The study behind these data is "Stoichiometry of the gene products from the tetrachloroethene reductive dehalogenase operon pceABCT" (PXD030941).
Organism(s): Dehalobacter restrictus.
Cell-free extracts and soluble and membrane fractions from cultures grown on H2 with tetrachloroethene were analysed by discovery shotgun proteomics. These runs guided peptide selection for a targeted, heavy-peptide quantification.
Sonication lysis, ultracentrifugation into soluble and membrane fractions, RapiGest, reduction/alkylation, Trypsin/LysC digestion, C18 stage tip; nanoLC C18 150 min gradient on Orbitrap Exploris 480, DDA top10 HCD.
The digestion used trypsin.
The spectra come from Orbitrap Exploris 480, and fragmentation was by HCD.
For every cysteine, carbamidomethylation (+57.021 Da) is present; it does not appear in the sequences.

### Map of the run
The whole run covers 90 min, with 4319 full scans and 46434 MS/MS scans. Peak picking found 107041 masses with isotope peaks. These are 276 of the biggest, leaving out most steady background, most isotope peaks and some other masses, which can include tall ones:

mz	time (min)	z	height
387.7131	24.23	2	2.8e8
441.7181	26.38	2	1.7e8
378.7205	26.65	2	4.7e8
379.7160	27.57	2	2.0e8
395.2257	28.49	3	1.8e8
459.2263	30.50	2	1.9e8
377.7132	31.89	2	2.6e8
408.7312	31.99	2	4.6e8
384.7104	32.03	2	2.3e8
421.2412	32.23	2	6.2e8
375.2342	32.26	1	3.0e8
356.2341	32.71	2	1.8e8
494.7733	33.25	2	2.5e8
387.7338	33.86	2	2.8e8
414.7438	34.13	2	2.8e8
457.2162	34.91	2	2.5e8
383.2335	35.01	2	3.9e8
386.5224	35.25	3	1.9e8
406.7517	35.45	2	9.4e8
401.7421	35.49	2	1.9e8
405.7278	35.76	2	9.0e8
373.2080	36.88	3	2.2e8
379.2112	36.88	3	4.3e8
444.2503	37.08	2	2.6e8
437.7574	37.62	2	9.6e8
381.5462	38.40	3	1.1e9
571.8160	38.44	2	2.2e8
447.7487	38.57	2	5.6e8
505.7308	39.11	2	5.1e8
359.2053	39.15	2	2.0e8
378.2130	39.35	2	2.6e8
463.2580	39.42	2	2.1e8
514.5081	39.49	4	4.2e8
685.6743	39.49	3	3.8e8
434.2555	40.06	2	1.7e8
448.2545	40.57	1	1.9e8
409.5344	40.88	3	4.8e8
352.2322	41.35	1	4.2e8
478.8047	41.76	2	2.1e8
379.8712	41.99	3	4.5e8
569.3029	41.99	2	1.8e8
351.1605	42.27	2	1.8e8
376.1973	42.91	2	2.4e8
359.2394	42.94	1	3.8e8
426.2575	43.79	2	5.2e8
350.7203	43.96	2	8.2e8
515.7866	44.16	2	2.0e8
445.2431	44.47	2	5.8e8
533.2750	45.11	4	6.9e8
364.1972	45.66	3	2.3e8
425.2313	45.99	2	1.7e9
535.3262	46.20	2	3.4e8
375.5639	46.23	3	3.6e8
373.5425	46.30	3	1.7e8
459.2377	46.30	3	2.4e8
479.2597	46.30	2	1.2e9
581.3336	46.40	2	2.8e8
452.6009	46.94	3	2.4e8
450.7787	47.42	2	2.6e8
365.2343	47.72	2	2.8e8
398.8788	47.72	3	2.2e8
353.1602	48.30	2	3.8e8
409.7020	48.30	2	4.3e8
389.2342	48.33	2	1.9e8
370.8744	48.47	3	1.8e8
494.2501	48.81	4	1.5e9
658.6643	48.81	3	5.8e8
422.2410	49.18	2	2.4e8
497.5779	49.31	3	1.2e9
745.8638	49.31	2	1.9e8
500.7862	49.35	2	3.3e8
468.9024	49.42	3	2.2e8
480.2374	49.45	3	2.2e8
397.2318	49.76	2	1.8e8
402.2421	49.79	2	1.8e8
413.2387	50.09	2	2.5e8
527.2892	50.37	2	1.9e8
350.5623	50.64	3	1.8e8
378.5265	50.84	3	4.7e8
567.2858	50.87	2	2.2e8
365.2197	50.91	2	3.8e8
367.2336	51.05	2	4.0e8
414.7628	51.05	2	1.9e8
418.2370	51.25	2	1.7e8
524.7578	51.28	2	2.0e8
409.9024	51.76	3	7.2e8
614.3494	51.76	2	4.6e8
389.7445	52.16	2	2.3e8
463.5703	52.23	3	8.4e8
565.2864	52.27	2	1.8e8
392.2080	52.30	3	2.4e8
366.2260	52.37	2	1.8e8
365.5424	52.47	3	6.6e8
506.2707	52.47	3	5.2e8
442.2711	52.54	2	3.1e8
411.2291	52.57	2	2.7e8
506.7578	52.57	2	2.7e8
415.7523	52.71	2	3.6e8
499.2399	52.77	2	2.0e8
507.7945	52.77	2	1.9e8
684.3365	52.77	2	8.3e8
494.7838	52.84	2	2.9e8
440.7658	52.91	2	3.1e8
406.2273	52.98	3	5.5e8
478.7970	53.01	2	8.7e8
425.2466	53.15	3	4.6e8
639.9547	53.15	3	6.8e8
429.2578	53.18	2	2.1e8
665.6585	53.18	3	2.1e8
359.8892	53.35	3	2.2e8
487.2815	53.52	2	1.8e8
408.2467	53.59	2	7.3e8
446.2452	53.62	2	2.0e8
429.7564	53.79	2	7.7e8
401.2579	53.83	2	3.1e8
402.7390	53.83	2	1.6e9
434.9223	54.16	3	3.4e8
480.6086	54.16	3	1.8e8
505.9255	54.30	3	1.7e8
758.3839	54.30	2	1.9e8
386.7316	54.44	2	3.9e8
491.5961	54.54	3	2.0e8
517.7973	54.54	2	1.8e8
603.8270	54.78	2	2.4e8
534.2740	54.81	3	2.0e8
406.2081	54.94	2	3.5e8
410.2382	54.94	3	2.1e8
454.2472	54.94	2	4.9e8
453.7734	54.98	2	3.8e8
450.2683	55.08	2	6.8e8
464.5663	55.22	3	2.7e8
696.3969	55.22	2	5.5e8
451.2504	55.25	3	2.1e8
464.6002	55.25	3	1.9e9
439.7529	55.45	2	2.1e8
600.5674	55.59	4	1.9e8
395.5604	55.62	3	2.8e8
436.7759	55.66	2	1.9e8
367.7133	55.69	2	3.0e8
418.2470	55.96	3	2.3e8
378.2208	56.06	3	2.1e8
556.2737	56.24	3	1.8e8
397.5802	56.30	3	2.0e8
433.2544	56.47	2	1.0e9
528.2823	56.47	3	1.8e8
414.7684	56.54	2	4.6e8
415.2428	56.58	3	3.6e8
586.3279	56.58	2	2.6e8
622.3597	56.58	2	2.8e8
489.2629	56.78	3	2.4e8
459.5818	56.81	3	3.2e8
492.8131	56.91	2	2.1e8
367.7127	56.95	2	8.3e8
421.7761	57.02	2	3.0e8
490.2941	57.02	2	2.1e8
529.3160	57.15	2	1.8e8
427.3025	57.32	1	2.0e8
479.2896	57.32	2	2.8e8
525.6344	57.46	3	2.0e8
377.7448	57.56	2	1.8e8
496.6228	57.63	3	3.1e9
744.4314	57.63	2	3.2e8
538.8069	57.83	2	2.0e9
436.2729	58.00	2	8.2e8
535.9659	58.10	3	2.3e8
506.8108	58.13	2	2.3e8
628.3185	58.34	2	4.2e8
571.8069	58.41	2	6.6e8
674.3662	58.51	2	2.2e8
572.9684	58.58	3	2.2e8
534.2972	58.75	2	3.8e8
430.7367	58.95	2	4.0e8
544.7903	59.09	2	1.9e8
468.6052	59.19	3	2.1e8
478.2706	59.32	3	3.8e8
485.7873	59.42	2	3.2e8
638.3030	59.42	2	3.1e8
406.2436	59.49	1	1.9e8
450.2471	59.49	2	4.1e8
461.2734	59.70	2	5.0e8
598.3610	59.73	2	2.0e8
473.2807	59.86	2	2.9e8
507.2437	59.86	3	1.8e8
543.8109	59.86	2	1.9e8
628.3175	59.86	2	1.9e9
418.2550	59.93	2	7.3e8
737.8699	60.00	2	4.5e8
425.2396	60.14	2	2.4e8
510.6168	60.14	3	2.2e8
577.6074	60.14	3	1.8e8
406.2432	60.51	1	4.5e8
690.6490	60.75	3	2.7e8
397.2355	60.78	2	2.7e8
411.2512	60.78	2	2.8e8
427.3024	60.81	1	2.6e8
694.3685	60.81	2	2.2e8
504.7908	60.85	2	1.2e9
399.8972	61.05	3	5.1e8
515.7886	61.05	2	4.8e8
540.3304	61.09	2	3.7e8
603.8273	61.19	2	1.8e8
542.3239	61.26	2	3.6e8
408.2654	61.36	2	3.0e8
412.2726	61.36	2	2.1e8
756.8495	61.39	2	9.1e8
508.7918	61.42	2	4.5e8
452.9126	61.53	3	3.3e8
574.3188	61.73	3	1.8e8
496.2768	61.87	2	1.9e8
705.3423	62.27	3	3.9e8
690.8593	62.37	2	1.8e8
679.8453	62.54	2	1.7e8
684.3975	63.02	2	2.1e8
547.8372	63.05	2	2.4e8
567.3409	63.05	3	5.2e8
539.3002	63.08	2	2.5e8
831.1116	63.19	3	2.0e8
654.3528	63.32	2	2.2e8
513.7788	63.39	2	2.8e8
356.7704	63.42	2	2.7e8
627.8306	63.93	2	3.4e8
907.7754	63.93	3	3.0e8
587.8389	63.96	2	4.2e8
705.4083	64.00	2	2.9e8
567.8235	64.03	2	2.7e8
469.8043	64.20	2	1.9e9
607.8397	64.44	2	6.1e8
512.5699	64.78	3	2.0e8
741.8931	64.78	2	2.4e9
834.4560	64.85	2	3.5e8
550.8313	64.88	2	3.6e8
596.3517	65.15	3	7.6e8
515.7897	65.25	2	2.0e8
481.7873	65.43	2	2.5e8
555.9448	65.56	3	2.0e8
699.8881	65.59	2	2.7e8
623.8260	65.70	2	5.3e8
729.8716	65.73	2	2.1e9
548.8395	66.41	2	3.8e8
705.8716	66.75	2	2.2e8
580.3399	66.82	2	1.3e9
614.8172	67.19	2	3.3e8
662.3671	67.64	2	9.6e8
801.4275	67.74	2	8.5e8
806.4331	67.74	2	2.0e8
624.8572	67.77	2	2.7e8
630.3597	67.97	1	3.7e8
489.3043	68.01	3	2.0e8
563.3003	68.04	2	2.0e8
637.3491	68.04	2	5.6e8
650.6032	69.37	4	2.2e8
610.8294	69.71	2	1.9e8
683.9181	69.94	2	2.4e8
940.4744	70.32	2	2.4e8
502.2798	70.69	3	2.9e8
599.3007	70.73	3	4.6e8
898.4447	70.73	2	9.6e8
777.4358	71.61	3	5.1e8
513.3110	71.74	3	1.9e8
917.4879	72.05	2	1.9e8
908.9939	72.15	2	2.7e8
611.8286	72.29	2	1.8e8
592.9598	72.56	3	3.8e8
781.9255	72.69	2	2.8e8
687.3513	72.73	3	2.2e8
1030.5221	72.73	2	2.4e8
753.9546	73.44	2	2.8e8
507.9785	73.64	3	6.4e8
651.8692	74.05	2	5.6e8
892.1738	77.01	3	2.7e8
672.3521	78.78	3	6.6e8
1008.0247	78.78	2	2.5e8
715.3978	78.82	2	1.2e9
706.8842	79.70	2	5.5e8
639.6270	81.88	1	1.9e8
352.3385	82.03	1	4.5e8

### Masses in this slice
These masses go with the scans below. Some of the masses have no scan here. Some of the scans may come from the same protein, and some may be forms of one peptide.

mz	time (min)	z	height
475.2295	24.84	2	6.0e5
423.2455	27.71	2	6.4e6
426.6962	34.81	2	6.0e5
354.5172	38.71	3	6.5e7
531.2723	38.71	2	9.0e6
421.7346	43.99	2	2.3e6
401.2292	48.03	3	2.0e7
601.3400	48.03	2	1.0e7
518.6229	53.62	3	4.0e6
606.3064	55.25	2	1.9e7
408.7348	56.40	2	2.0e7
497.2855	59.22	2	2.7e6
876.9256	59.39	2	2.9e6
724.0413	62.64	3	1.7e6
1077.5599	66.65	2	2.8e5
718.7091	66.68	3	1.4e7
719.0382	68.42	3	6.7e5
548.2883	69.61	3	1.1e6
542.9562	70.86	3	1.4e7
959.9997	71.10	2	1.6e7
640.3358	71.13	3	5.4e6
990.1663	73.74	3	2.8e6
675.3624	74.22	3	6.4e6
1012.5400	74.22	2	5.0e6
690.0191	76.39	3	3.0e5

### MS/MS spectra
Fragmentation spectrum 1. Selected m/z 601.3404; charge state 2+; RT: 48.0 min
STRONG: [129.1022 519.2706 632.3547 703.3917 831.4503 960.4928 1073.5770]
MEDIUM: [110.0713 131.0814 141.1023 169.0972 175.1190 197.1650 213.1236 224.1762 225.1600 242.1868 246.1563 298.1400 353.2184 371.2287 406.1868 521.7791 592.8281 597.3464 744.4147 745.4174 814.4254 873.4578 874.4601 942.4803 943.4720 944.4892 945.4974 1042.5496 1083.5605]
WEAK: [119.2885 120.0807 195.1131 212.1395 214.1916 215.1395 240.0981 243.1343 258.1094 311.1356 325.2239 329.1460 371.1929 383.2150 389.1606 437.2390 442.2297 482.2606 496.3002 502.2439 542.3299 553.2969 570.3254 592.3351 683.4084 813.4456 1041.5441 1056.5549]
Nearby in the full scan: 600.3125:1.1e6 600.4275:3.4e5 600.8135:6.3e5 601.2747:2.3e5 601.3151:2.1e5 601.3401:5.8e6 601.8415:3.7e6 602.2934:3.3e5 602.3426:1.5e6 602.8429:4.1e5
Labelled peaks: 175.1190 y1, 214.1916 a2, 215.1395 int(LE-CO), 224.1762 b2-H2O, 225.1600 b2-NH3, 240.0981 int(EQ-H2O), 242.1868 b2, 243.1343 int(LE), 246.1563 y2, 258.1094 int(EQ), 311.1356 int(EQA-H2O), 329.1460 int(EQA), 353.2184 b3-H2O, 371.1929 int(LEQ), 371.2287 b3, 389.1606 y3-NH3, 406.1868 y3, 442.2297 int(LEQA), 482.2606 b4-NH3, 502.2439 y4-NH3, 519.2706 y4, 542.3299 a5, 553.2969 b5-NH3, 570.3254 b5, 592.3351 precursor-H2O++, 592.8281 precursor-NH3++, 632.3547 y5, 683.4084 b6, 703.3917 y6, 814.4254 y7-NH3, 831.4503 y7, 942.4803 y8-H2O, 943.4720 y8-NH3, 960.4928 y8, 1056.5549 y9-NH3, 1073.5770 y9
Candidates, best first:
1) KLEQAILCAR [0.99]
From: Arginine--tRNA ligase (argS, A0A857DLB7)
Probable second peptide in the scan: SAPAEFTLHAR [z=2] - 383.2150 y3, 496.3002 y4, 597.3464 y5, 744.4147 y6, 873.4578 y7, 944.4892 y8, 1041.5441 y9

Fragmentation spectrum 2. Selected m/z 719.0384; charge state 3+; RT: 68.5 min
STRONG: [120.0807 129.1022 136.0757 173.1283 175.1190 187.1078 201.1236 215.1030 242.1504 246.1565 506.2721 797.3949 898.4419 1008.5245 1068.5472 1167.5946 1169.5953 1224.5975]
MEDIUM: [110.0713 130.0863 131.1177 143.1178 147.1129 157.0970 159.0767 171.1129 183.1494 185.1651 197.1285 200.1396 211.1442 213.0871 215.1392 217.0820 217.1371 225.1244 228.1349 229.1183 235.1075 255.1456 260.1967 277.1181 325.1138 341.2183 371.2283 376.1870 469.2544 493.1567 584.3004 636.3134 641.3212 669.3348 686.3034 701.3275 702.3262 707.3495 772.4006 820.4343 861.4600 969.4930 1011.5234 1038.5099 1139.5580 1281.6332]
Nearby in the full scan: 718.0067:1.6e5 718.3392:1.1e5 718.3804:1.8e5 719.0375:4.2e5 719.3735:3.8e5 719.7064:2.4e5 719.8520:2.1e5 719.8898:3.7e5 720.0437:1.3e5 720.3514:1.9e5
Labelled peaks: 110.0713 Imm-H, 120.0807 Imm-F, 175.1190 y1, 225.1244 b2-NH3, 242.1504 b2, 246.1565 y2, 341.2183 b3, 376.1870 int(VEF), 584.3004 y11++, 641.3212 y12++, 686.3034 y6, 969.4930 y9, 1167.5946 y11, 1281.6332 y12
Candidates, best first:
1) IQVEFVSANPTGLLHMGN[+0.9840]AR [0.85]
From: Arginine--tRNA ligase (argS, A0A857DLB7)

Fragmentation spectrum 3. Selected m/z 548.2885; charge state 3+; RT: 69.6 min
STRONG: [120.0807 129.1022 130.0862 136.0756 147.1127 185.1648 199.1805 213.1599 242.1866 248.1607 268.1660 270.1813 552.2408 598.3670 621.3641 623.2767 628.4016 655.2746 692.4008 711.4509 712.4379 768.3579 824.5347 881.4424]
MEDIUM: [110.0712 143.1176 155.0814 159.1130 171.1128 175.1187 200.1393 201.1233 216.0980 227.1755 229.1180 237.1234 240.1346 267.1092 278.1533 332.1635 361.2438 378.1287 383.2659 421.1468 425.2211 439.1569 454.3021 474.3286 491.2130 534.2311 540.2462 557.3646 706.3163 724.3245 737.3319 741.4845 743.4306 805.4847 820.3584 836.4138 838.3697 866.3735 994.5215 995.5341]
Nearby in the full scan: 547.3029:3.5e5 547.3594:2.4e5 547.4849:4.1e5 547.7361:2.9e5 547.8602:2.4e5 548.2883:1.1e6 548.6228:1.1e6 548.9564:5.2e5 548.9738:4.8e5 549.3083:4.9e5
Labelled peaks: 110.0712 Imm-H, 129.1022 y1-H2O, 130.0862 y1-NH3, 147.1127 y1, 248.1607 y2, 267.1092 b2, 332.1635 int(LAM[+15.9949]), 361.2438 y3, 421.1468 b4-H2O, 439.1569 b4, 474.3286 y4, 534.2311 b5-H2O, 552.2408 b5, 557.3646 y5-CH4SO, 621.3641 y5, 623.2767 b6, 628.4016 y6-CH4SO, 692.4008 y6, 706.3163 b7-H2O, 724.3245 b7, 741.4845 y7-CH4SO, 805.4847 y7, 820.3584 b8-H2O, 838.3697 b8
Candidates, best first:
1) EHGDLATNLAM[+15.9949]LLTK [0.99]
From: Arginine--tRNA ligase (argS, A0A857DLB7)

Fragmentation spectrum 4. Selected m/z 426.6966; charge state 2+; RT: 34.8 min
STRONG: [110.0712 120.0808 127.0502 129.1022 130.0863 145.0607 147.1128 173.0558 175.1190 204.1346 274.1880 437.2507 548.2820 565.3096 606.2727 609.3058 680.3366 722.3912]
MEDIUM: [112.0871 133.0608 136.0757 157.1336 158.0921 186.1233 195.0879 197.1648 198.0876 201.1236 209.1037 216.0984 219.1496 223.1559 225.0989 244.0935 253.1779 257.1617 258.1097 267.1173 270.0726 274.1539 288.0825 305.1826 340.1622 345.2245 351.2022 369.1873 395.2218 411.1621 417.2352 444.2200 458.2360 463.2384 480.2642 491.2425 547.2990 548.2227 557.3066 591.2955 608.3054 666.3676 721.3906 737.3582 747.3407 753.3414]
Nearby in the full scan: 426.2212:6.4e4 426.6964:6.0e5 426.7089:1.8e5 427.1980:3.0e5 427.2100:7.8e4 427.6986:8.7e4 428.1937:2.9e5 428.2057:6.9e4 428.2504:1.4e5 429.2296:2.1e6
Labelled peaks: 112.0871 Imm-R-NH3, 136.0757 Imm-Y, 145.0607 a2, 158.0921 y1-NH3, 173.0558 b2, 175.1190 y1, 257.1617 y2-NH3, 270.0726 b3-H2O, 274.1880 y2, 288.0825 b3, 437.2507 y3, 547.2990 y4-H2O, 548.2820 y4-NH3, 565.3096 y4, 680.3366 y5, 737.3582 y6
Candidates, best first:
1) DGDQYVR [0.99]
From: Arginine--tRNA ligase (argS, A0A857DLB7)

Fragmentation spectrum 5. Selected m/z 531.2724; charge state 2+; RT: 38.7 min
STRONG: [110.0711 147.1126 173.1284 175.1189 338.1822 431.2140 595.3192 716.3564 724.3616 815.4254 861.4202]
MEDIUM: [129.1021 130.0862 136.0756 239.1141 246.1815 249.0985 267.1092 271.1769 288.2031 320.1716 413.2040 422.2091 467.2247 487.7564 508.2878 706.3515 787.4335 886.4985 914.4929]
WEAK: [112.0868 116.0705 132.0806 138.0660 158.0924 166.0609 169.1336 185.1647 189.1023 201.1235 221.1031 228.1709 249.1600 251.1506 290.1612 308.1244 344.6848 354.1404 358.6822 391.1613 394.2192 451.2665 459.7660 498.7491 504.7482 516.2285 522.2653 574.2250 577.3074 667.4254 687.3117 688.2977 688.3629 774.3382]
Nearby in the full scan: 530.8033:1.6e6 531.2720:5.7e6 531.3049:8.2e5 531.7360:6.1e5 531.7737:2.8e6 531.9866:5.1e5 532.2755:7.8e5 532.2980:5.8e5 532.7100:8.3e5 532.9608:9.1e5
Labelled peaks: 110.0711 Imm-H, 112.0868 Imm-R-NH3, 136.0756 Imm-Y, 158.0924 y1-NH3, 173.1284 a2, 175.1189 y1, 201.1235 b2, 239.1141 int(HE-CO), 249.0985 int(HE-H2O), 251.1506 int(LH), 267.1092 int(HE), 271.1769 y2-NH3, 288.2031 y2, 308.1244 int(SGY), 320.1716 b3-H2O, 338.1822 b3, 354.1404 int(HES), 422.2091 y7-H2O++, 431.2140 y7++, 451.2665 y3, 467.2247 b4, 487.7564 y8++, 508.2878 y4, 522.2653 precursor-H2O++, 577.3074 y5-H2O, 595.3192 y5, 706.3515 y6-H2O, 724.3616 y6, 774.3382 b7, 861.4202 y7
Candidates, best first:
1) SLHESGYIR [0.99]
From: Arginine--tRNA ligase (argS, A0A857DLB7)

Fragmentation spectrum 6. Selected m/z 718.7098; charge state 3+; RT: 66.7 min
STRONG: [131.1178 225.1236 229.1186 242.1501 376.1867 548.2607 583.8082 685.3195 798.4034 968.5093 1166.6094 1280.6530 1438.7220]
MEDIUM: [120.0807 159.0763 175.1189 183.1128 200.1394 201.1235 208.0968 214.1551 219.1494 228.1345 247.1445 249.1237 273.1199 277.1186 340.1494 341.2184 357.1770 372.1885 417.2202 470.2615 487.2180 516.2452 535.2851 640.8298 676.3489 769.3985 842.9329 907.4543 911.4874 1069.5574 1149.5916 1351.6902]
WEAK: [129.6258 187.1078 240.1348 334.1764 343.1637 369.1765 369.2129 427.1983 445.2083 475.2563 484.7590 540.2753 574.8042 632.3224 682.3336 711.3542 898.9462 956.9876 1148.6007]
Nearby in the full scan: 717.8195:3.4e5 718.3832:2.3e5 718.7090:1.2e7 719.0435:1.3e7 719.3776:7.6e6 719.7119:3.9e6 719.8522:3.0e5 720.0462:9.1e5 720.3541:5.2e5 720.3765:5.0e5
Relative to scan 2, this peptide measures about 0.99 Da lighter. Recurring here: scan 2's b2, b3 and y1. Shifted by that mass, divided by the ion's charge: that scan's y6 to 685.3195, y9 to 968.5093, y11 to 1166.6094, y11++ to 583.8082, y12 to 1280.6530.
Labelled peaks: 120.0807 Imm-F, 159.0763 int(SA), 175.1189 y1, 187.1078 int(VS), 200.1394 int(QV-CO), 201.1235 int(VE-CO), 214.1551 a2, 219.1494 int(FV-CO), 225.1236 b2-NH3, 228.1345 int(QV), 229.1186 int(VE), 242.1501 b2, 247.1445 int(FV), 249.1237 int(EF-CO), 273.1199 int(SAN), 277.1186 int(EF), 334.1764 int(FVS), 341.2184 b3, 343.1637 y6++, 357.1770 int(QVE), 369.2129 int(PTGL), 372.1885 int(VSAN), 376.1867 int(VEF), 417.2202 y4, 470.2615 b4, 475.2563 int(VEFV), 484.7590 y9++, 535.2851 y10++, 548.2607 y5, 574.8042 y11-H2O++, 583.8082 y11++, 632.3224 y12-NH3++, 640.8298 y12++, 676.3489 y13++, 685.3195 y6, 711.3542 y14-NH3++, 769.3985 y15++, 798.4034 y7, 842.9329 y16++, 898.9462 y17-NH3++, 907.4543 y17++, 911.4874 y8, 956.9876 y18++, 968.5093 y9, 1069.5574 y10, 1148.6007 y11-H2O, 1149.5916 y11-NH3, 1166.6094 y11, 1280.6530 y12, 1351.6902 y13, 1438.7220 y14
Candidates, best first:
1) IQVEFVSANPTGLLHMGNAR [0.99]
From: Arginine--tRNA ligase (argS, A0A857DLB7)

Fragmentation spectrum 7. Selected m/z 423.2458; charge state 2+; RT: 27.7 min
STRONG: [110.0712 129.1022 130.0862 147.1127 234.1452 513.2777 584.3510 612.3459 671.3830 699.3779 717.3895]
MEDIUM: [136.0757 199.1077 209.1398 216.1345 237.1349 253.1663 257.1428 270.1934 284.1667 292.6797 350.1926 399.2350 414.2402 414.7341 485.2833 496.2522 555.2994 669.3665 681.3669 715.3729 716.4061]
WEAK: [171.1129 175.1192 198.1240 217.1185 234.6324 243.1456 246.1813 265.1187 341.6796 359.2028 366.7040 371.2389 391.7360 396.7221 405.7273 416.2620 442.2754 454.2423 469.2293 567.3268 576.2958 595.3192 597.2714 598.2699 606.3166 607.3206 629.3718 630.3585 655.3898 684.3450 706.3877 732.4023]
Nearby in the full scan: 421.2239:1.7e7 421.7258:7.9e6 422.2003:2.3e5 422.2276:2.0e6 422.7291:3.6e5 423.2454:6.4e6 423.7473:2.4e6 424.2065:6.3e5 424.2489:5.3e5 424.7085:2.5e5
Labelled peaks: 129.1022 y1-H2O, 130.0862 y1-NH3, 147.1127 y1, 216.1345 y2-H2O, 217.1185 y2-NH3, 234.1452 y2, 253.1663 b2-NH3, 257.1428 b4++, 270.1934 b2, 341.6796 b6-NH3++, 350.1926 b6++, 366.7040 y6++, 371.2389 a3, 399.2350 b3, 414.2402 precursor-H2O++, 414.7341 precursor-NH3++, 485.2833 a4, 496.2522 b4-NH3, 513.2777 b4, 576.2958 y5, 584.3510 a5, 595.3192 b5-NH3, 612.3459 b5, 671.3830 a6, 681.3669 b6-H2O, 699.3779 b6, 715.3729 y6-NH3, 732.4023 y6
Candidates, best first:
1) IRENVSK [0.99]
From: Arginine--tRNA ligase (argS, A0A857DLB7)

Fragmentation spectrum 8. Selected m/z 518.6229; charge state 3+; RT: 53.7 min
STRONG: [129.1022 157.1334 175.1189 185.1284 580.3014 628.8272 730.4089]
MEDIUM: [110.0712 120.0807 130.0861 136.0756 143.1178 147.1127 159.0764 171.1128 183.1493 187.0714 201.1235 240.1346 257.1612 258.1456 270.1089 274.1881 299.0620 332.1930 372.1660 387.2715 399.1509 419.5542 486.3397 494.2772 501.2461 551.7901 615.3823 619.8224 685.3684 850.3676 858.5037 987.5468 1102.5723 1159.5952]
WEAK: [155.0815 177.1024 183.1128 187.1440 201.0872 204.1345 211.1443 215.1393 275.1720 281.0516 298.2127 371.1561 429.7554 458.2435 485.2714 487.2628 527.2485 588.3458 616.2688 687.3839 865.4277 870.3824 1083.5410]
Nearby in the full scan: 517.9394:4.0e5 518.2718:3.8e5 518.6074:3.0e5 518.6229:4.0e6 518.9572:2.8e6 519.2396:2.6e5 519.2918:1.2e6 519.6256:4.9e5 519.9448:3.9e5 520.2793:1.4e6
Labelled peaks: 155.0815 int(PG), 157.1334 a2, 175.1189 y1, 183.1493 int(LP-CO), 185.1284 b2, 211.1443 int(LP), 240.1346 int(EK-H2O), 257.1612 y2-NH3, 258.1456 int(EK), 270.1089 int(PGD), 274.1881 y2, 298.2127 b3, 387.2715 y3, 399.1509 int(PGDE), 419.5542 y11+++, 429.7554 y7++, 485.2714 y8-H2O++, 486.3397 y4, 494.2772 y8++, 527.2485 int(PGDEK), 551.7901 y9++, 580.3014 y10++, 615.3823 y5, 619.8224 y11-H2O++, 628.8272 y11++, 685.3684 y12++, 730.4089 y6, 858.5037 y7, 987.5468 y8, 1102.5723 y9, 1159.5952 y10
Candidates, best first:
1) AILPGDEKDEVIVR [0.99]
From: Arginine--tRNA ligase (argS, A0A857DLB7)

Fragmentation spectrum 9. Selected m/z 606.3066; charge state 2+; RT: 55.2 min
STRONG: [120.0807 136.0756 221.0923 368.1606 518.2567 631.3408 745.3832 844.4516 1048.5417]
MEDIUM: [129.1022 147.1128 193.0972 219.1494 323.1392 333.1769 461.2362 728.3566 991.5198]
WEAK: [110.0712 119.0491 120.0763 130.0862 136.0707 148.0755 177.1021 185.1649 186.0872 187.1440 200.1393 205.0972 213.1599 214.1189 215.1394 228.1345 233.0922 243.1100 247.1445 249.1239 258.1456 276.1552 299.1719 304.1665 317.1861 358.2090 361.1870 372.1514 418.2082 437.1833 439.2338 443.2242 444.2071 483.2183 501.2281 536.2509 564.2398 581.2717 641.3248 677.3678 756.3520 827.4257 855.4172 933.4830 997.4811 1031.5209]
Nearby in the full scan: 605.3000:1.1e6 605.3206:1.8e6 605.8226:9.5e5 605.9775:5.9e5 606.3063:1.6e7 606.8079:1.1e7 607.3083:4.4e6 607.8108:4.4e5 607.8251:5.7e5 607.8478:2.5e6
Labelled peaks: 120.0807 Imm-F, 129.1022 y1-H2O, 130.0862 y1-NH3, 136.0756 Imm-Y, 147.1128 y1, 177.1021 int(GF-CO), 186.0872 int(GQ), 193.0972 a2, 200.1393 int(NI-CO), 205.0972 int(GF), 214.1189 int(VN), 219.1494 int(FV-CO), 221.0923 b2, 228.1345 int(NI), 243.1100 int(GQG), 247.1445 int(FV), 258.1456 y2-H2O, 276.1552 y2, 299.1719 int(IGQ), 304.1665 int(GFV), 333.1769 y3, 361.1870 int(FVN), 368.1606 b3, 372.1514 int(GQGE), 418.2082 int(GFVN), 443.2242 y4-H2O, 444.2071 y4-NH3, 461.2362 y4, 501.2281 y5-NH3, 518.2567 y5, 564.2398 b5-NH3, 581.2717 b5, 631.3408 y6, 728.3566 y7-NH3, 745.3832 y7, 827.4257 y8-NH3, 844.4516 y8, 991.5198 y9, 1031.5209 y10-NH3, 1048.5417 y10
Candidates, best first:
1) YGFVNIGQGEK [0.99]
From: Arginine--tRNA ligase (argS, A0A857DLB7)

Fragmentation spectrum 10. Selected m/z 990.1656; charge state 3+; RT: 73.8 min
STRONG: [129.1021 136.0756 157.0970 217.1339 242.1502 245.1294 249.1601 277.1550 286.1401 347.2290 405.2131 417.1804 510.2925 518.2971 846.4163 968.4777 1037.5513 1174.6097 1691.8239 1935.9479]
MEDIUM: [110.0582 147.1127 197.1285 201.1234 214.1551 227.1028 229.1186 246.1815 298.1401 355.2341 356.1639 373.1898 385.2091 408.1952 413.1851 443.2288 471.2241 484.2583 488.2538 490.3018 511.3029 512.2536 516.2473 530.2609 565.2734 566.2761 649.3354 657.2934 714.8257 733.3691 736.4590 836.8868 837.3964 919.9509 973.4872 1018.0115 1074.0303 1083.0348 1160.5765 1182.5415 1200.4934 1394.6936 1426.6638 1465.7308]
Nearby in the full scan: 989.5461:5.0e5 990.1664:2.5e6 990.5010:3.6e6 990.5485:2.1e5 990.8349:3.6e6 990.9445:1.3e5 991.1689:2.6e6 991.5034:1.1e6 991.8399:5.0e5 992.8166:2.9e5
Labelled peaks: 129.1021 y1-H2O, 136.0756 Imm-Y, 147.1127 y1, 157.0970 int(GV), 197.1285 int(VP), 201.1234 int(TV), 214.1551 int(LQ-CO), 227.1028 int(PE), 229.1186 int(VE), 242.1502 int(LQ), 245.1294 int(LM), 246.1815 y2, 249.1601 a2, 277.1550 b2, 286.1401 int(GVE), 298.1401 int(PEA), 347.2290 y3, 355.2341 int(LQL), 373.1898 int(QLM), 385.2091 int(GVEV), 405.2131 b3, 417.1804 int(MGVE), 471.2241 int(PFPE), 490.3018 a4, 510.2925 y4, 518.2971 b4, 649.3354 b5, 733.3691 y13++, 736.4590 y6, 846.4163 y15++, 919.9509 y16++, 968.4777 y17++, 1018.0115 y18++, 1037.5513 y9, 1160.5765 y21++, 1174.6097 y10, 1394.6936 y12, 1465.7308 y13, 1691.8239 y15, 1935.9479 y17
Candidates, best first:
1) YLQLMGVEVPFPEAGYHGEDLIYTVK [0.99]
From: Arginine--tRNA ligase (argS, A0A857DLB7)

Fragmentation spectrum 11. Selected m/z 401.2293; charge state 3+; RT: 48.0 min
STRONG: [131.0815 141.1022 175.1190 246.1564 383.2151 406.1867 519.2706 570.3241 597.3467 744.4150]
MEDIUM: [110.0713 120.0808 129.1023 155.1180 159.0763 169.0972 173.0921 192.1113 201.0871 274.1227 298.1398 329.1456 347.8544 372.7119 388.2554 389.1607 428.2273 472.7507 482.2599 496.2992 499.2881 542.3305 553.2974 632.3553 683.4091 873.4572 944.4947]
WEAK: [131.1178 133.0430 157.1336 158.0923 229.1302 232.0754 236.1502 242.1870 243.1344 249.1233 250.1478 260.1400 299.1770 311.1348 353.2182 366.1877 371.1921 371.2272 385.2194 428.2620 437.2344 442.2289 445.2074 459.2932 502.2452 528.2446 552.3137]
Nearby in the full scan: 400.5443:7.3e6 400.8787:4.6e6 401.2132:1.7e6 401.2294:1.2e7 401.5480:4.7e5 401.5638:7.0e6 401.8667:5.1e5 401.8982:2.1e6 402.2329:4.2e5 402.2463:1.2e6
Same neutral mass as scan 1, at another charge and at about the same time. Recurring here: scan 1's b3, b5, b6, y1, y2, y3, y4 and y5.
Labelled peaks: 133.0430 Imm-C(cam), 158.0923 y1-NH3, 175.1190 y1, 229.1302 y2-NH3, 232.0754 int(CA), 242.1870 b2, 243.1344 int(LE), 246.1564 y2, 250.1478 b4++, 260.1400 y4++, 274.1227 int(LC), 311.1348 int(EQA-H2O), 329.1456 int(EQA), 353.2182 b3-H2O, 371.1921 int(LEQ), 371.2272 b3, 389.1607 y3-NH3, 406.1867 y3, 442.2289 int(LEQA), 482.2599 b4-NH3, 499.2881 b4, 502.2452 y4-NH3, 519.2706 y4, 542.3305 a5, 552.3137 b5-H2O, 553.2974 b5-NH3, 570.3241 b5, 632.3553 y5, 683.4091 b6
Candidates, best first:
1) KLEQAILCAR [0.99]
From: Arginine--tRNA ligase (argS, A0A857DLB7)
Probable second peptide in the scan: SAPAEFTLHAR [z=3] - 159.0763 b2, 383.2151 y3, 496.2992 y4, 597.3467 y5, 744.4150 y6, 873.4572 y7, 944.4947 y8

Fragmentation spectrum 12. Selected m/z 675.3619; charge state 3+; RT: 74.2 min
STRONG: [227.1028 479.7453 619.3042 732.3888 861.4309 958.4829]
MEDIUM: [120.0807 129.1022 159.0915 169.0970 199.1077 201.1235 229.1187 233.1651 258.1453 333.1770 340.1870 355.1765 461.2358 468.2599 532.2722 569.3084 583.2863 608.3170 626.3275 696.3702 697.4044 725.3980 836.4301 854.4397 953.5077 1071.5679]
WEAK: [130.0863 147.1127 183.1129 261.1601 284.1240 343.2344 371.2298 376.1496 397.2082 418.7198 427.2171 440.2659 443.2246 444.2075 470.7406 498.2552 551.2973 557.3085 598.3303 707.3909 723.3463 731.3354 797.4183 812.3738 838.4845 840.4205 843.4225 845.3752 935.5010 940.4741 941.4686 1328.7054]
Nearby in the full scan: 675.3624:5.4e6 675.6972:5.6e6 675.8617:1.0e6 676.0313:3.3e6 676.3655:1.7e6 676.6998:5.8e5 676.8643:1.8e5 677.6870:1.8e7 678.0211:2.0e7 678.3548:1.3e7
Labelled peaks: 129.1022 y1-H2O, 130.0863 y1-NH3, 147.1127 y1, 159.0915 Imm-W, 169.0970 int(PA), 199.1077 int(PE-CO), 201.1235 a2, 227.1028 int(PE), 229.1187 b2, 258.1453 y2-H2O, 284.1240 int(DPA), 333.1770 y3, 340.1870 int(IPE), 355.1765 int(PAW), 371.2298 int(LTGV), 397.2082 b4, 427.2171 int(PEIS), 443.2246 y4-H2O, 444.2075 y4-NH3, 461.2358 y4, 468.2599 int(PAWL), 470.7406 y9-H2O++, 479.7453 y9++, 498.2552 int(PEISA), 532.2722 y5, 569.3084 int(PAWLT), 583.2863 b5, 619.3042 y6, 626.3275 int(PAWLTG), 696.3702 b6, 732.3888 y7, 797.4183 b7, 836.4301 b8-H2O, 843.4225 y8-H2O, 854.4397 b8, 861.4309 y8, 935.5010 b9-H2O, 940.4741 y9-H2O, 953.5077 b9, 958.4829 y9, 1071.5679 y10, 1328.7054 y13
Candidates, best first:
1) LDPAWLTGVIPEISAQGEK [0.99]
From: Arginine--tRNA ligase (argS, A0A857DLB7)

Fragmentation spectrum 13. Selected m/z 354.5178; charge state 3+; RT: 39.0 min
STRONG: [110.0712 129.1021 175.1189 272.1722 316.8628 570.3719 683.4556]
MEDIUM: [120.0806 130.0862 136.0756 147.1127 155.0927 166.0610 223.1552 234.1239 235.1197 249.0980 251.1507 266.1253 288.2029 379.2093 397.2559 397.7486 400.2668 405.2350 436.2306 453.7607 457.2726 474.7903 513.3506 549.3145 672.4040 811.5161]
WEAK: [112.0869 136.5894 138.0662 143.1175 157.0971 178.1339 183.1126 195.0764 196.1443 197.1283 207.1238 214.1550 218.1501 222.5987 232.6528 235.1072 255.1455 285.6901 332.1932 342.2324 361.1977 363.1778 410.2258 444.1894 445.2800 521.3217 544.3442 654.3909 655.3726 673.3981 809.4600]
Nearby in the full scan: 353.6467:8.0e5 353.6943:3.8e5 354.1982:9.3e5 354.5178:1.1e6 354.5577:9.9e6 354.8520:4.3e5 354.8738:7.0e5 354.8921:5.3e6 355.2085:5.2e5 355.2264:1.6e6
Labelled peaks: 110.0712 Imm-H, 112.0869 Imm-R-NH3, 136.0756 Imm-Y, 175.1189 y1, 183.1126 b2-H2O, 288.2029 y2
Candidates, best first:
1) SLHESGYIR [0.75]
From: Arginine--tRNA ligase (argS, A0A857DLB7), if the peptide is right

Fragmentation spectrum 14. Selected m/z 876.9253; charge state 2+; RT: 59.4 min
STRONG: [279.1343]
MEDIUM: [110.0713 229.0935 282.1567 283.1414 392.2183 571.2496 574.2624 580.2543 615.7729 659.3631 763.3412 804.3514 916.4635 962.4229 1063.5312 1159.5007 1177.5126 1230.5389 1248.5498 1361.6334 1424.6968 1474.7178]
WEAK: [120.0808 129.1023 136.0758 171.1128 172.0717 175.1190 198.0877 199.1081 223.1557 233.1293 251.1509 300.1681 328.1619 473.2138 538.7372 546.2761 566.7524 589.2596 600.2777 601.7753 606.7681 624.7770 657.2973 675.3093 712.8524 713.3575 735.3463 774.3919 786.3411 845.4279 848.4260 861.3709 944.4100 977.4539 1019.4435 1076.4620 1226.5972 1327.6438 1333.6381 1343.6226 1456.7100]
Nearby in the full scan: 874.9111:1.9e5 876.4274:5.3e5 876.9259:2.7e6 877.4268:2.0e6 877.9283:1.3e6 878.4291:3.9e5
Labelled peaks: 110.0713 Imm-H, 120.0808 Imm-F, 136.0758 Imm-Y, 172.0717 b2, 175.1190 y1, 229.0935 b3, 300.1681 a4, 328.1619 b4, 546.2761 y4, 659.3631 y5, 712.8524 y12++, 713.3575 y12++ 13C, 774.3919 y6, 845.4279 y7, 916.4635 y8, 1063.5312 y9, 1076.4620 b11-NH3, 1226.5972 y10, 1327.6438 y11, 1424.6968 y12
Candidates, best first:
1) GNGVPTYFAADIAYHR as its M+1 isotope [0.90]
From: Arginine--tRNA ligase (argS, A0A857DLB7)

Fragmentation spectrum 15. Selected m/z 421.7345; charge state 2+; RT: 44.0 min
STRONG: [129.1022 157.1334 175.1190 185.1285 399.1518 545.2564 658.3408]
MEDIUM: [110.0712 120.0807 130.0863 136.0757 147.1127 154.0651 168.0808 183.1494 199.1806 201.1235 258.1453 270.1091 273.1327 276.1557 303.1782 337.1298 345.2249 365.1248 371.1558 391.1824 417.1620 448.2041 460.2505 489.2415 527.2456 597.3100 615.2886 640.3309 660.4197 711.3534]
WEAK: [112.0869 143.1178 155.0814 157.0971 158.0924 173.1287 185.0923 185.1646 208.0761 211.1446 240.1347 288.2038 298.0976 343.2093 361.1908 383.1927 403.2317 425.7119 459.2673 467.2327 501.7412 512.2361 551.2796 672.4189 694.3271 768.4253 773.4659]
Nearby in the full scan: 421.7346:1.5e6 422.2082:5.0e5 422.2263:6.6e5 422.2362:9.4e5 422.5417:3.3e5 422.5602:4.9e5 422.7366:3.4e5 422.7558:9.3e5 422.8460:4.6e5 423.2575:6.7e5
Compared with scan 8, the neutral mass is about 711.39 Da lighter. Recurring here: scan 8's b2. Moved by the same mass, divided by the ion's charge: scan 8's y7 to 147.1127 (y1 here), y8 to 276.1557 (y2 here), y9 to 391.1824 (y3 here), y10 to 448.2041 (y4 here), y11++ to 273.1327 (y5++ here).
Labelled peaks: 129.1022 y1-H2O, 130.0863 y1-NH3, 147.1127 y1, 155.0814 int(PG), 157.1334 a2, 183.1494 int(LP-CO), 185.1285 b2, 211.1446 int(LP), 258.1453 y2-H2O, 270.1091 int(PGD), 273.1327 y5++, 276.1557 y2, 383.1927 int(LPGD), 391.1824 y3, 399.1518 int(PGDE), 448.2041 y4, 527.2456 y5-H2O, 545.2564 y5, 640.3309 y6-H2O, 658.3408 y6
Candidates, best first:
1) AILPGDEK [0.99]
From: Arginine--tRNA ligase (argS, A0A857DLB7)

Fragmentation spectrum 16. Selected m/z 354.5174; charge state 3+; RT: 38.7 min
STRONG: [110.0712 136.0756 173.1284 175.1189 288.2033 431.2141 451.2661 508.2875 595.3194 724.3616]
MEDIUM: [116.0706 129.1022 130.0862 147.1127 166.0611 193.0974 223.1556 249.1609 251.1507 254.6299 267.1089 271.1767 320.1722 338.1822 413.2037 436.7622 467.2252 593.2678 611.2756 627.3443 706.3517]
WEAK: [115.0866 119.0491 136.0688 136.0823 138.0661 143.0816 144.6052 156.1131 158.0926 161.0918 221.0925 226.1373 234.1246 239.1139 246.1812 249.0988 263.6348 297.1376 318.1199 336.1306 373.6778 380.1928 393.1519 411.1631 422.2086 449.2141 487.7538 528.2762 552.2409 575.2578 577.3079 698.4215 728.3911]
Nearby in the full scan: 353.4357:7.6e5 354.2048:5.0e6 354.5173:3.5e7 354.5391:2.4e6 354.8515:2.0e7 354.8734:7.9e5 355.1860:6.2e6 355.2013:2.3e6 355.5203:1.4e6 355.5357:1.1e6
The same neutral mass as scan 5, at another charge and at about the same time. Shared peaks include scan 5's y1, y2, y3, y4, y5, y6, y7++ and y8++.
Labelled peaks: 110.0712 Imm-H, 136.0756 Imm-Y, 144.6052 y2++, 158.0926 y1-NH3, 173.1284 a2, 175.1189 y1, 193.0974 int(GY-CO), 221.0925 int(GY), 223.1556 int(LH-CO), 226.1373 y3++, 239.1139 int(HE-CO), 249.0988 int(HE-H2O), 251.1507 int(LH), 267.1089 int(HE), 271.1767 y2-NH3, 288.2033 y2, 297.1376 b6-H2O++, 320.1722 b3-H2O, 338.1822 b3, 380.1928 int(LHE), 411.1631 int(HESG), 422.2086 y7-H2O++, 431.2141 y7++, 449.2141 b4-H2O, 451.2661 y3, 467.2252 b4, 487.7538 y8++, 508.2875 y4, 577.3079 y5-H2O, 593.2678 b6-H2O, 595.3194 y5, 611.2756 b6, 706.3517 y6-H2O, 724.3616 y6
Candidates, best first:
1) SLHESGYIR [0.99]
From: Arginine--tRNA ligase (argS, A0A857DLB7)

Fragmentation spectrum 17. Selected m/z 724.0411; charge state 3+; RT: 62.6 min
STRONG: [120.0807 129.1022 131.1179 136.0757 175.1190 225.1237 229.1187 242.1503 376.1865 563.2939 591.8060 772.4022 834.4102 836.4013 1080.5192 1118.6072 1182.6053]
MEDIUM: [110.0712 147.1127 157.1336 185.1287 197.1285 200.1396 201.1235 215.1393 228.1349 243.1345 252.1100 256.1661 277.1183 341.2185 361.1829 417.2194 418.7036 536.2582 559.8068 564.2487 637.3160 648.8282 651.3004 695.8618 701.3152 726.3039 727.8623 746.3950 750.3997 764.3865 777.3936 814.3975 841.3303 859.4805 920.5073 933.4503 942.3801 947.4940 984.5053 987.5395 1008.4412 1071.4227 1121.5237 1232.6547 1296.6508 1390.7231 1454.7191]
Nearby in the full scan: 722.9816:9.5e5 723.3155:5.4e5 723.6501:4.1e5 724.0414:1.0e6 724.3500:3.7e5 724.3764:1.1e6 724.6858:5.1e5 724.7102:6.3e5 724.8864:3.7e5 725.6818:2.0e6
Relative to scan 6, this peptide measures about 15.99 Da heavier. Shared peaks include that scan's b2, b3, y1 and y4. Moved by the same mass, divided by the ion's charge: scan 6's y6 to 701.3152, y7 to 814.3975, y9 to 984.5053, y11 to 1182.6053, y11++ to 591.8060.
Labelled peaks: 110.0712 Imm-H, 120.0807 Imm-F, 175.1190 y1, 225.1237 b2-NH3, 242.1503 b2, 341.2185 b3, 376.1865 int(VEF), 417.2194 y4, 559.8068 y11-CH4SO++, 591.8060 y11++, 637.3160 y6-CH4SO, 648.8282 y12++, 695.8618 y14-CH4SO++, 701.3152 y6, 727.8623 y14++, 750.3997 y7-CH4SO, 777.3936 y15++, 814.3975 y7, 920.5073 y9-CH4SO, 984.5053 y9, 1118.6072 y11-CH4SO, 1182.6053 y11, 1232.6547 y12-CH4SO, 1296.6508 y12, 1390.7231 y14-CH4SO, 1454.7191 y14
Candidates, best first:
1) IQVEFVSANPTGLLHM[+15.9949]GNAR [0.99]
From: Arginine--tRNA ligase (argS, A0A857DLB7)

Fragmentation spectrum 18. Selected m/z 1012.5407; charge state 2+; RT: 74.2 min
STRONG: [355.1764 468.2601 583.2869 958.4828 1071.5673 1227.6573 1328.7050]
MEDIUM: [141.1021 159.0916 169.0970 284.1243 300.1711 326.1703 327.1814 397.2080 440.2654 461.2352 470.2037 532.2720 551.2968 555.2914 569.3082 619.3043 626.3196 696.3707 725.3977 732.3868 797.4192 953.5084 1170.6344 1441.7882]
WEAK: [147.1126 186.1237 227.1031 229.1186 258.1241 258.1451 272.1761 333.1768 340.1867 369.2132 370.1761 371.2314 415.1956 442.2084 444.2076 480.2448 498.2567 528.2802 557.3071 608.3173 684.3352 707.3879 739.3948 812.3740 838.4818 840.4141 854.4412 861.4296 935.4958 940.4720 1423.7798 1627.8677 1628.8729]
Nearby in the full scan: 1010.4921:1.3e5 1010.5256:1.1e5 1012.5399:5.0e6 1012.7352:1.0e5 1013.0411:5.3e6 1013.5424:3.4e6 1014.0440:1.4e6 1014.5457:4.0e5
Same neutral mass as scan 12, at another charge and at about the same time. Shared peaks include scan 12's y4, y5, y6, y7, y8, y9, y10 and y13.
Labelled peaks: 141.1021 int(PA-CO), 147.1126 y1, 159.0916 Imm-W, 169.0970 int(PA), 227.1031 int(PE), 229.1186 b2, 258.1241 int(AW), 258.1451 y2-H2O, 272.1761 int(WL-CO), 284.1243 int(DPA), 300.1711 int(WL), 326.1703 b3, 333.1768 y3, 340.1867 int(IPE), 355.1764 int(PAW), 369.2132 a4, 371.2314 int(LTGV), 397.2080 b4, 444.2076 y4-NH3, 461.2352 y4, 468.2601 int(PAWL), 470.2037 int(DPAW), 498.2567 int(PEISA), 532.2720 y5, 555.2914 a5, 569.3082 int(PAWLT), 583.2869 b5, 619.3043 y6, 696.3707 b6, 732.3868 y7, 797.4192 b7, 854.4412 b8, 861.4296 y8, 935.4958 b9-H2O, 940.4720 y9-H2O, 953.5084 b9, 958.4828 y9, 1071.5673 y10, 1170.6344 y11, 1227.6573 y12, 1328.7050 y13, 1423.7798 y14-H2O, 1441.7882 y14, 1627.8677 y15, 1628.8729 y15 13C
Candidates, best first:
1) LDPAWLTGVIPEISAQGEK [0.99]
From: Arginine--tRNA ligase (argS, A0A857DLB7)

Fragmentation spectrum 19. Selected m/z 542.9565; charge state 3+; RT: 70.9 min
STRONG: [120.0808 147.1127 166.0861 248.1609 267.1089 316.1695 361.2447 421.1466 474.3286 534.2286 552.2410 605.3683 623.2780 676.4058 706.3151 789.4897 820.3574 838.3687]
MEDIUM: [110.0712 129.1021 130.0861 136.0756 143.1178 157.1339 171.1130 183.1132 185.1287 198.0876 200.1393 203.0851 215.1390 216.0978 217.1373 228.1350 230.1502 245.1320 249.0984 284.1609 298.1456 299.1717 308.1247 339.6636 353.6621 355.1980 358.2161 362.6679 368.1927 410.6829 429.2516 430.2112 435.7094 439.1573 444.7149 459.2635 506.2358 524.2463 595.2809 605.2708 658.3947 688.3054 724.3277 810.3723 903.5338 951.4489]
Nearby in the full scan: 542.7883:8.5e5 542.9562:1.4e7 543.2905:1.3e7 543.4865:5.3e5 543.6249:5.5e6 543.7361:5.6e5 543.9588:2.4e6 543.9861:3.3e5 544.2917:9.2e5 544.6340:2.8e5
Against scan 3, this peptide measures about 16.00 Da lighter. Shared peaks include scan 3's b5, b6, b7, b8, y1, y2, y3 and y4. Moved by the same mass: that scan's y5 to 605.3683, y6 to 676.4058, y7 to 789.4897.
Labelled peaks: 110.0712 Imm-H, 129.1021 y1-H2O, 130.0861 y1-NH3, 147.1127 y1, 157.1339 int(LA-CO), 185.1287 int(LA), 198.0876 int(TN-H2O), 200.1393 int(NL-CO), 203.0851 int(AM), 215.1390 int(LT), 216.0978 int(TN), 217.1373 int(ML-CO), 228.1350 int(NL), 230.1502 y2-H2O, 245.1320 int(ML), 248.1609 y2, 249.0984 b2-H2O, 267.1089 b2, 299.1717 int(NLA), 316.1695 int(LAM), 353.6621 b7-H2O++, 358.2161 int(MLL), 361.2447 y3, 362.6679 b7++, 410.6829 b8-H2O++, 421.1466 b4-H2O, 429.2516 int(LAML), 430.2112 int(NLAM), 439.1573 b4, 459.2635 int(MLLT), 474.3286 y4, 524.2463 a5, 534.2286 b5-H2O, 552.2410 b5, 595.2809 a6, 605.2708 b6-H2O, 605.3683 y5, 623.2780 b6, 658.3947 y6-H2O, 676.4058 y6, 706.3151 b7-H2O, 724.3277 b7, 789.4897 y7, 810.3723 a8, 820.3574 b8-H2O, 838.3687 b8, 903.5338 y8, 951.4489 b9
Candidates, best first:
1) EHGDLATNLAMLLTK [0.99]
From: Arginine--tRNA ligase (argS, A0A857DLB7)

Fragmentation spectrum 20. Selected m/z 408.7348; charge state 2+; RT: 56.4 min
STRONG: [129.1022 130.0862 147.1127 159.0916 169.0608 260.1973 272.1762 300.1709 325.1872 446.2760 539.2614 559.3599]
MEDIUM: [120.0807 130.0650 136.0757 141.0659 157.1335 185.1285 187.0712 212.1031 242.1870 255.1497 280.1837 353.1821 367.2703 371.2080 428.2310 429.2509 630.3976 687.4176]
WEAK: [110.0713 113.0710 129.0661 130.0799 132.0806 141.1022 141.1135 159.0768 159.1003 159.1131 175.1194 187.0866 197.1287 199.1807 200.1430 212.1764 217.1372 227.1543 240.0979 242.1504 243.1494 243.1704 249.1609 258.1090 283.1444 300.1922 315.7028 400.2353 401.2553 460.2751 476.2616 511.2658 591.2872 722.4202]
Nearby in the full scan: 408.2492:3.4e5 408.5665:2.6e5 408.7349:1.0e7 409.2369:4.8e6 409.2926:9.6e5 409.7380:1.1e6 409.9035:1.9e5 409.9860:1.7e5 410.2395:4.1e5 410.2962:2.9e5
Labelled peaks: 129.0661 int(GA), 129.1022 y1-H2O, 130.0862 y1-NH3, 147.1127 y1, 157.1335 int(AL-CO), 159.0768 a2, 159.0916 Imm-W, 169.0608 b2-H2O, 185.1285 int(AL), 187.0712 b2, 240.0979 b3-H2O, 242.1504 int(GAL), 242.1870 y2-H2O, 243.1704 y2-NH3, 258.1090 b3, 260.1973 y2, 272.1762 int(LW-CO), 280.1837 y4++, 300.1709 int(LW), 315.7028 y5++, 353.1821 b4-H2O, 371.2080 int(ALW), 428.2310 int(GALW), 429.2509 y3-NH3, 446.2760 y3, 539.2614 b5-H2O, 559.3599 y4, 630.3976 y5, 687.4176 y6
Candidates, best first:
1) EGALWLK [0.99]
From: Arginine--tRNA ligase (argS, A0A857DLB7)

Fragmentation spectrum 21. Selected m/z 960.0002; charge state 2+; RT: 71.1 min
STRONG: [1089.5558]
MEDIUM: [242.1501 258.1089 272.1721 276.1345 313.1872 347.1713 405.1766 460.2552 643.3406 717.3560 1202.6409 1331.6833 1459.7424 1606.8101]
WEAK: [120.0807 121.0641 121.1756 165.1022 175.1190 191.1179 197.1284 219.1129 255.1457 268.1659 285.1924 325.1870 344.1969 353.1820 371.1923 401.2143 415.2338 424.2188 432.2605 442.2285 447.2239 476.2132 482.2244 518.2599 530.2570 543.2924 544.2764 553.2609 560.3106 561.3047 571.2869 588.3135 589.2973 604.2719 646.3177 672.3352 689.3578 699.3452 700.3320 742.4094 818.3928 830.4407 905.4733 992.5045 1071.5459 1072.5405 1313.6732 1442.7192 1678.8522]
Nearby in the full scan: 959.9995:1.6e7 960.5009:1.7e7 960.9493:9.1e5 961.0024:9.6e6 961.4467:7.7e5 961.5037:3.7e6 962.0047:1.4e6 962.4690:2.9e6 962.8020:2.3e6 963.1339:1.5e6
Labelled peaks: 120.0807 Imm-F, 175.1190 y1, 191.1179 int(AF-CO), 219.1129 int(AF), 242.1501 b3, 255.1457 y2-NH3, 258.1089 int(QE), 272.1721 y2, 276.1345 int(FQ), 285.1924 a4, 313.1872 b4, 347.1713 int(AFQ), 353.1820 int(QEI-H2O), 371.1923 int(QEI), 401.2143 y3, 405.1766 int(FQE), 432.2605 a5, 447.2239 int(PSYV), 460.2552 b5, 476.2132 int(AFQE), 518.2599 int(FQEI), 530.2570 y4, 560.3106 int(PSYVL), 571.2869 b6-NH3, 588.3135 b6, 643.3406 y5, 689.3578 a7, 699.3452 b7-H2O, 700.3320 b7-NH3, 717.3560 b7, 742.4094 y6, 830.4407 b8, 905.4733 y7, 992.5045 y8, 1071.5459 y9-H2O, 1072.5405 y9-NH3, 1089.5558 y9, 1202.6409 y10, 1313.6732 y11-H2O, 1331.6833 y11, 1442.7192 y12-NH3, 1459.7424 y12, 1606.8101 y13
Candidates, best first:
1) GALAFQEIPSYVLEEPR [0.99]
From: Arginine--tRNA ligase (argS, A0A857DLB7)

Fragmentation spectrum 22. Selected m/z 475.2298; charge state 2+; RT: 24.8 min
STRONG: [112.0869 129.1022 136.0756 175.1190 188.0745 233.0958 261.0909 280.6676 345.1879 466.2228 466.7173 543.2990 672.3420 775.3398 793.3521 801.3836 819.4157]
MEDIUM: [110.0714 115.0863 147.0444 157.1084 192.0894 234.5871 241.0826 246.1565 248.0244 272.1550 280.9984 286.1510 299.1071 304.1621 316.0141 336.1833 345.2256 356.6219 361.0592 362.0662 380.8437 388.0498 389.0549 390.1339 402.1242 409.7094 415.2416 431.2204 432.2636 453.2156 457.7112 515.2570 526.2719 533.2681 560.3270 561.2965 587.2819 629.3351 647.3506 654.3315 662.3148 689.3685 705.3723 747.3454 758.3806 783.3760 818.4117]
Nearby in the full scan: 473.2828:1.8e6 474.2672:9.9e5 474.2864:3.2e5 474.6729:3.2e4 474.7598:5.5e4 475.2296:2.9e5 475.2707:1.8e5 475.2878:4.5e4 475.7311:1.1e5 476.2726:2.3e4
Labelled peaks: 112.0869 Imm-R-NH3, 157.1084 y1-H2O, 175.1190 y1, 233.0958 a2, 261.0909 b2, 272.1550 y4-NH3++, 280.6676 y4++, 336.1833 y5-H2O++, 345.1879 y5++, 390.1339 b3, 409.7094 y6++, 415.2416 y3-NH3, 432.2636 y3, 466.2228 precursor-H2O++, 466.7173 precursor-NH3++, 515.2570 int(EQTR), 543.2990 y4-NH3, 560.3270 y4, 672.3420 y5-NH3, 689.3685 y5, 747.3454 a6, 775.3398 b6, 801.3836 y6-NH3, 818.4117 y6
Candidates, best first:
1) MEEQTRR [0.95]
From: Arginine--tRNA ligase (argS, A0A857DLB7)

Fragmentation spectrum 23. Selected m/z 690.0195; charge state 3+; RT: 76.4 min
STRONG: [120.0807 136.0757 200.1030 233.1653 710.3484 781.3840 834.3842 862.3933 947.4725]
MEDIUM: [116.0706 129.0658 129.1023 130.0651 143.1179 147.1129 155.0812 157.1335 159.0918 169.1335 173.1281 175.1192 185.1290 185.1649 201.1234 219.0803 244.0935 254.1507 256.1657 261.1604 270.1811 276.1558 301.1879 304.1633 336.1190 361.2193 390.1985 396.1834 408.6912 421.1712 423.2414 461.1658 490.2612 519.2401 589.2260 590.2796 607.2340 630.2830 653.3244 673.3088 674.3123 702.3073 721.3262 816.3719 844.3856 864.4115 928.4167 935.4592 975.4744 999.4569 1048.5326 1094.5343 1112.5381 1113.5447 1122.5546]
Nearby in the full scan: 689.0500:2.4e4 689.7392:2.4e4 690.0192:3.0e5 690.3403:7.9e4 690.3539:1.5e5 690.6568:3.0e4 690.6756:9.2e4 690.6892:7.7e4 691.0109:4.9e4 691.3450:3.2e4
Labelled peaks: 129.0658 b2, 136.0757 Imm-Y, 175.1192 y1, 200.1030 b3, 256.1657 int(AAL), 361.2193 y3, 421.1712 int(AGYE), 490.2612 y4, 653.3244 y5, 710.3484 y6, 781.3840 y7, 928.4167 y8, 935.4592 y9-CH4SO, 999.4569 y9, 1094.5343 y10-H2O, 1112.5381 y10, 1113.5447 y10 13C
Candidates, best first:
1) GAALGDSLASLLAM[+15.9949]AGYEVSR [0.99]
From: Arginine--tRNA ligase (argS, A0A857DLB7)

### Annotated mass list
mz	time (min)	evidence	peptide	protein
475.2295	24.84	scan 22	MEEQTRR	argS
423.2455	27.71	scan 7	IRENVSK	argS
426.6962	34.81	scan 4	DGDQYVR	argS
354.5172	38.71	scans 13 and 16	SLHESGYIR	argS
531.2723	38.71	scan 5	SLHESGYIR	argS
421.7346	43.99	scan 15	AILPGDEK	argS
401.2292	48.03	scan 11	KLEQAILCAR	argS
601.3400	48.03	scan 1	KLEQAILCAR	argS
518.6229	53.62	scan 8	AILPGDEKDEVIVR	argS
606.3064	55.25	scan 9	YGFVNIGQGEK	argS
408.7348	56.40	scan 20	EGALWLK	argS
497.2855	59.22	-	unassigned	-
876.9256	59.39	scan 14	GNGVPTYFAADIAYHR as its M+1 isotope	argS
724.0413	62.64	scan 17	IQVEFVSANPTGLLHM[+15.9949]GNAR	argS
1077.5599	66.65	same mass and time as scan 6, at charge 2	IQVEFVSANPTGLLHMGNAR	argS
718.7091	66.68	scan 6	IQVEFVSANPTGLLHMGNAR	argS
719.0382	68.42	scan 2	IQVEFVSANPTGLLHMGN[+0.9840]AR	argS
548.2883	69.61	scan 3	EHGDLATNLAM[+15.9949]LLTK	argS
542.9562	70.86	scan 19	EHGDLATNLAMLLTK	argS
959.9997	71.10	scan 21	GALAFQEIPSYVLEEPR	argS
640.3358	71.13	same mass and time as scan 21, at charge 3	GALAFQEIPSYVLEEPR	argS
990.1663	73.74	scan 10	YLQLMGVEVPFPEAGYHGEDLIYTVK	argS
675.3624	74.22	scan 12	LDPAWLTGVIPEISAQGEK	argS
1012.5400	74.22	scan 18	LDPAWLTGVIPEISAQGEK	argS
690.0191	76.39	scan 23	GAALGDSLASLLAM[+15.9949]AGYEVSR	argS

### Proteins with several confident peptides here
- Scans 1, 2, 3, 4, 5, 6, 7, 8, 9, 10, 11, 12, 14, 15, 16, 17, 18, 19, 20, 21, 22 and 23: 16 peptides of Arginine--tRNA ligase (argS, A0A857DLB7). These scans cover residues 7-23, 26-42, 45-59, 98-168, 190-215, 221-234, 268-276 and 292-328 of its 561 residues. Scan 13 may belong here too.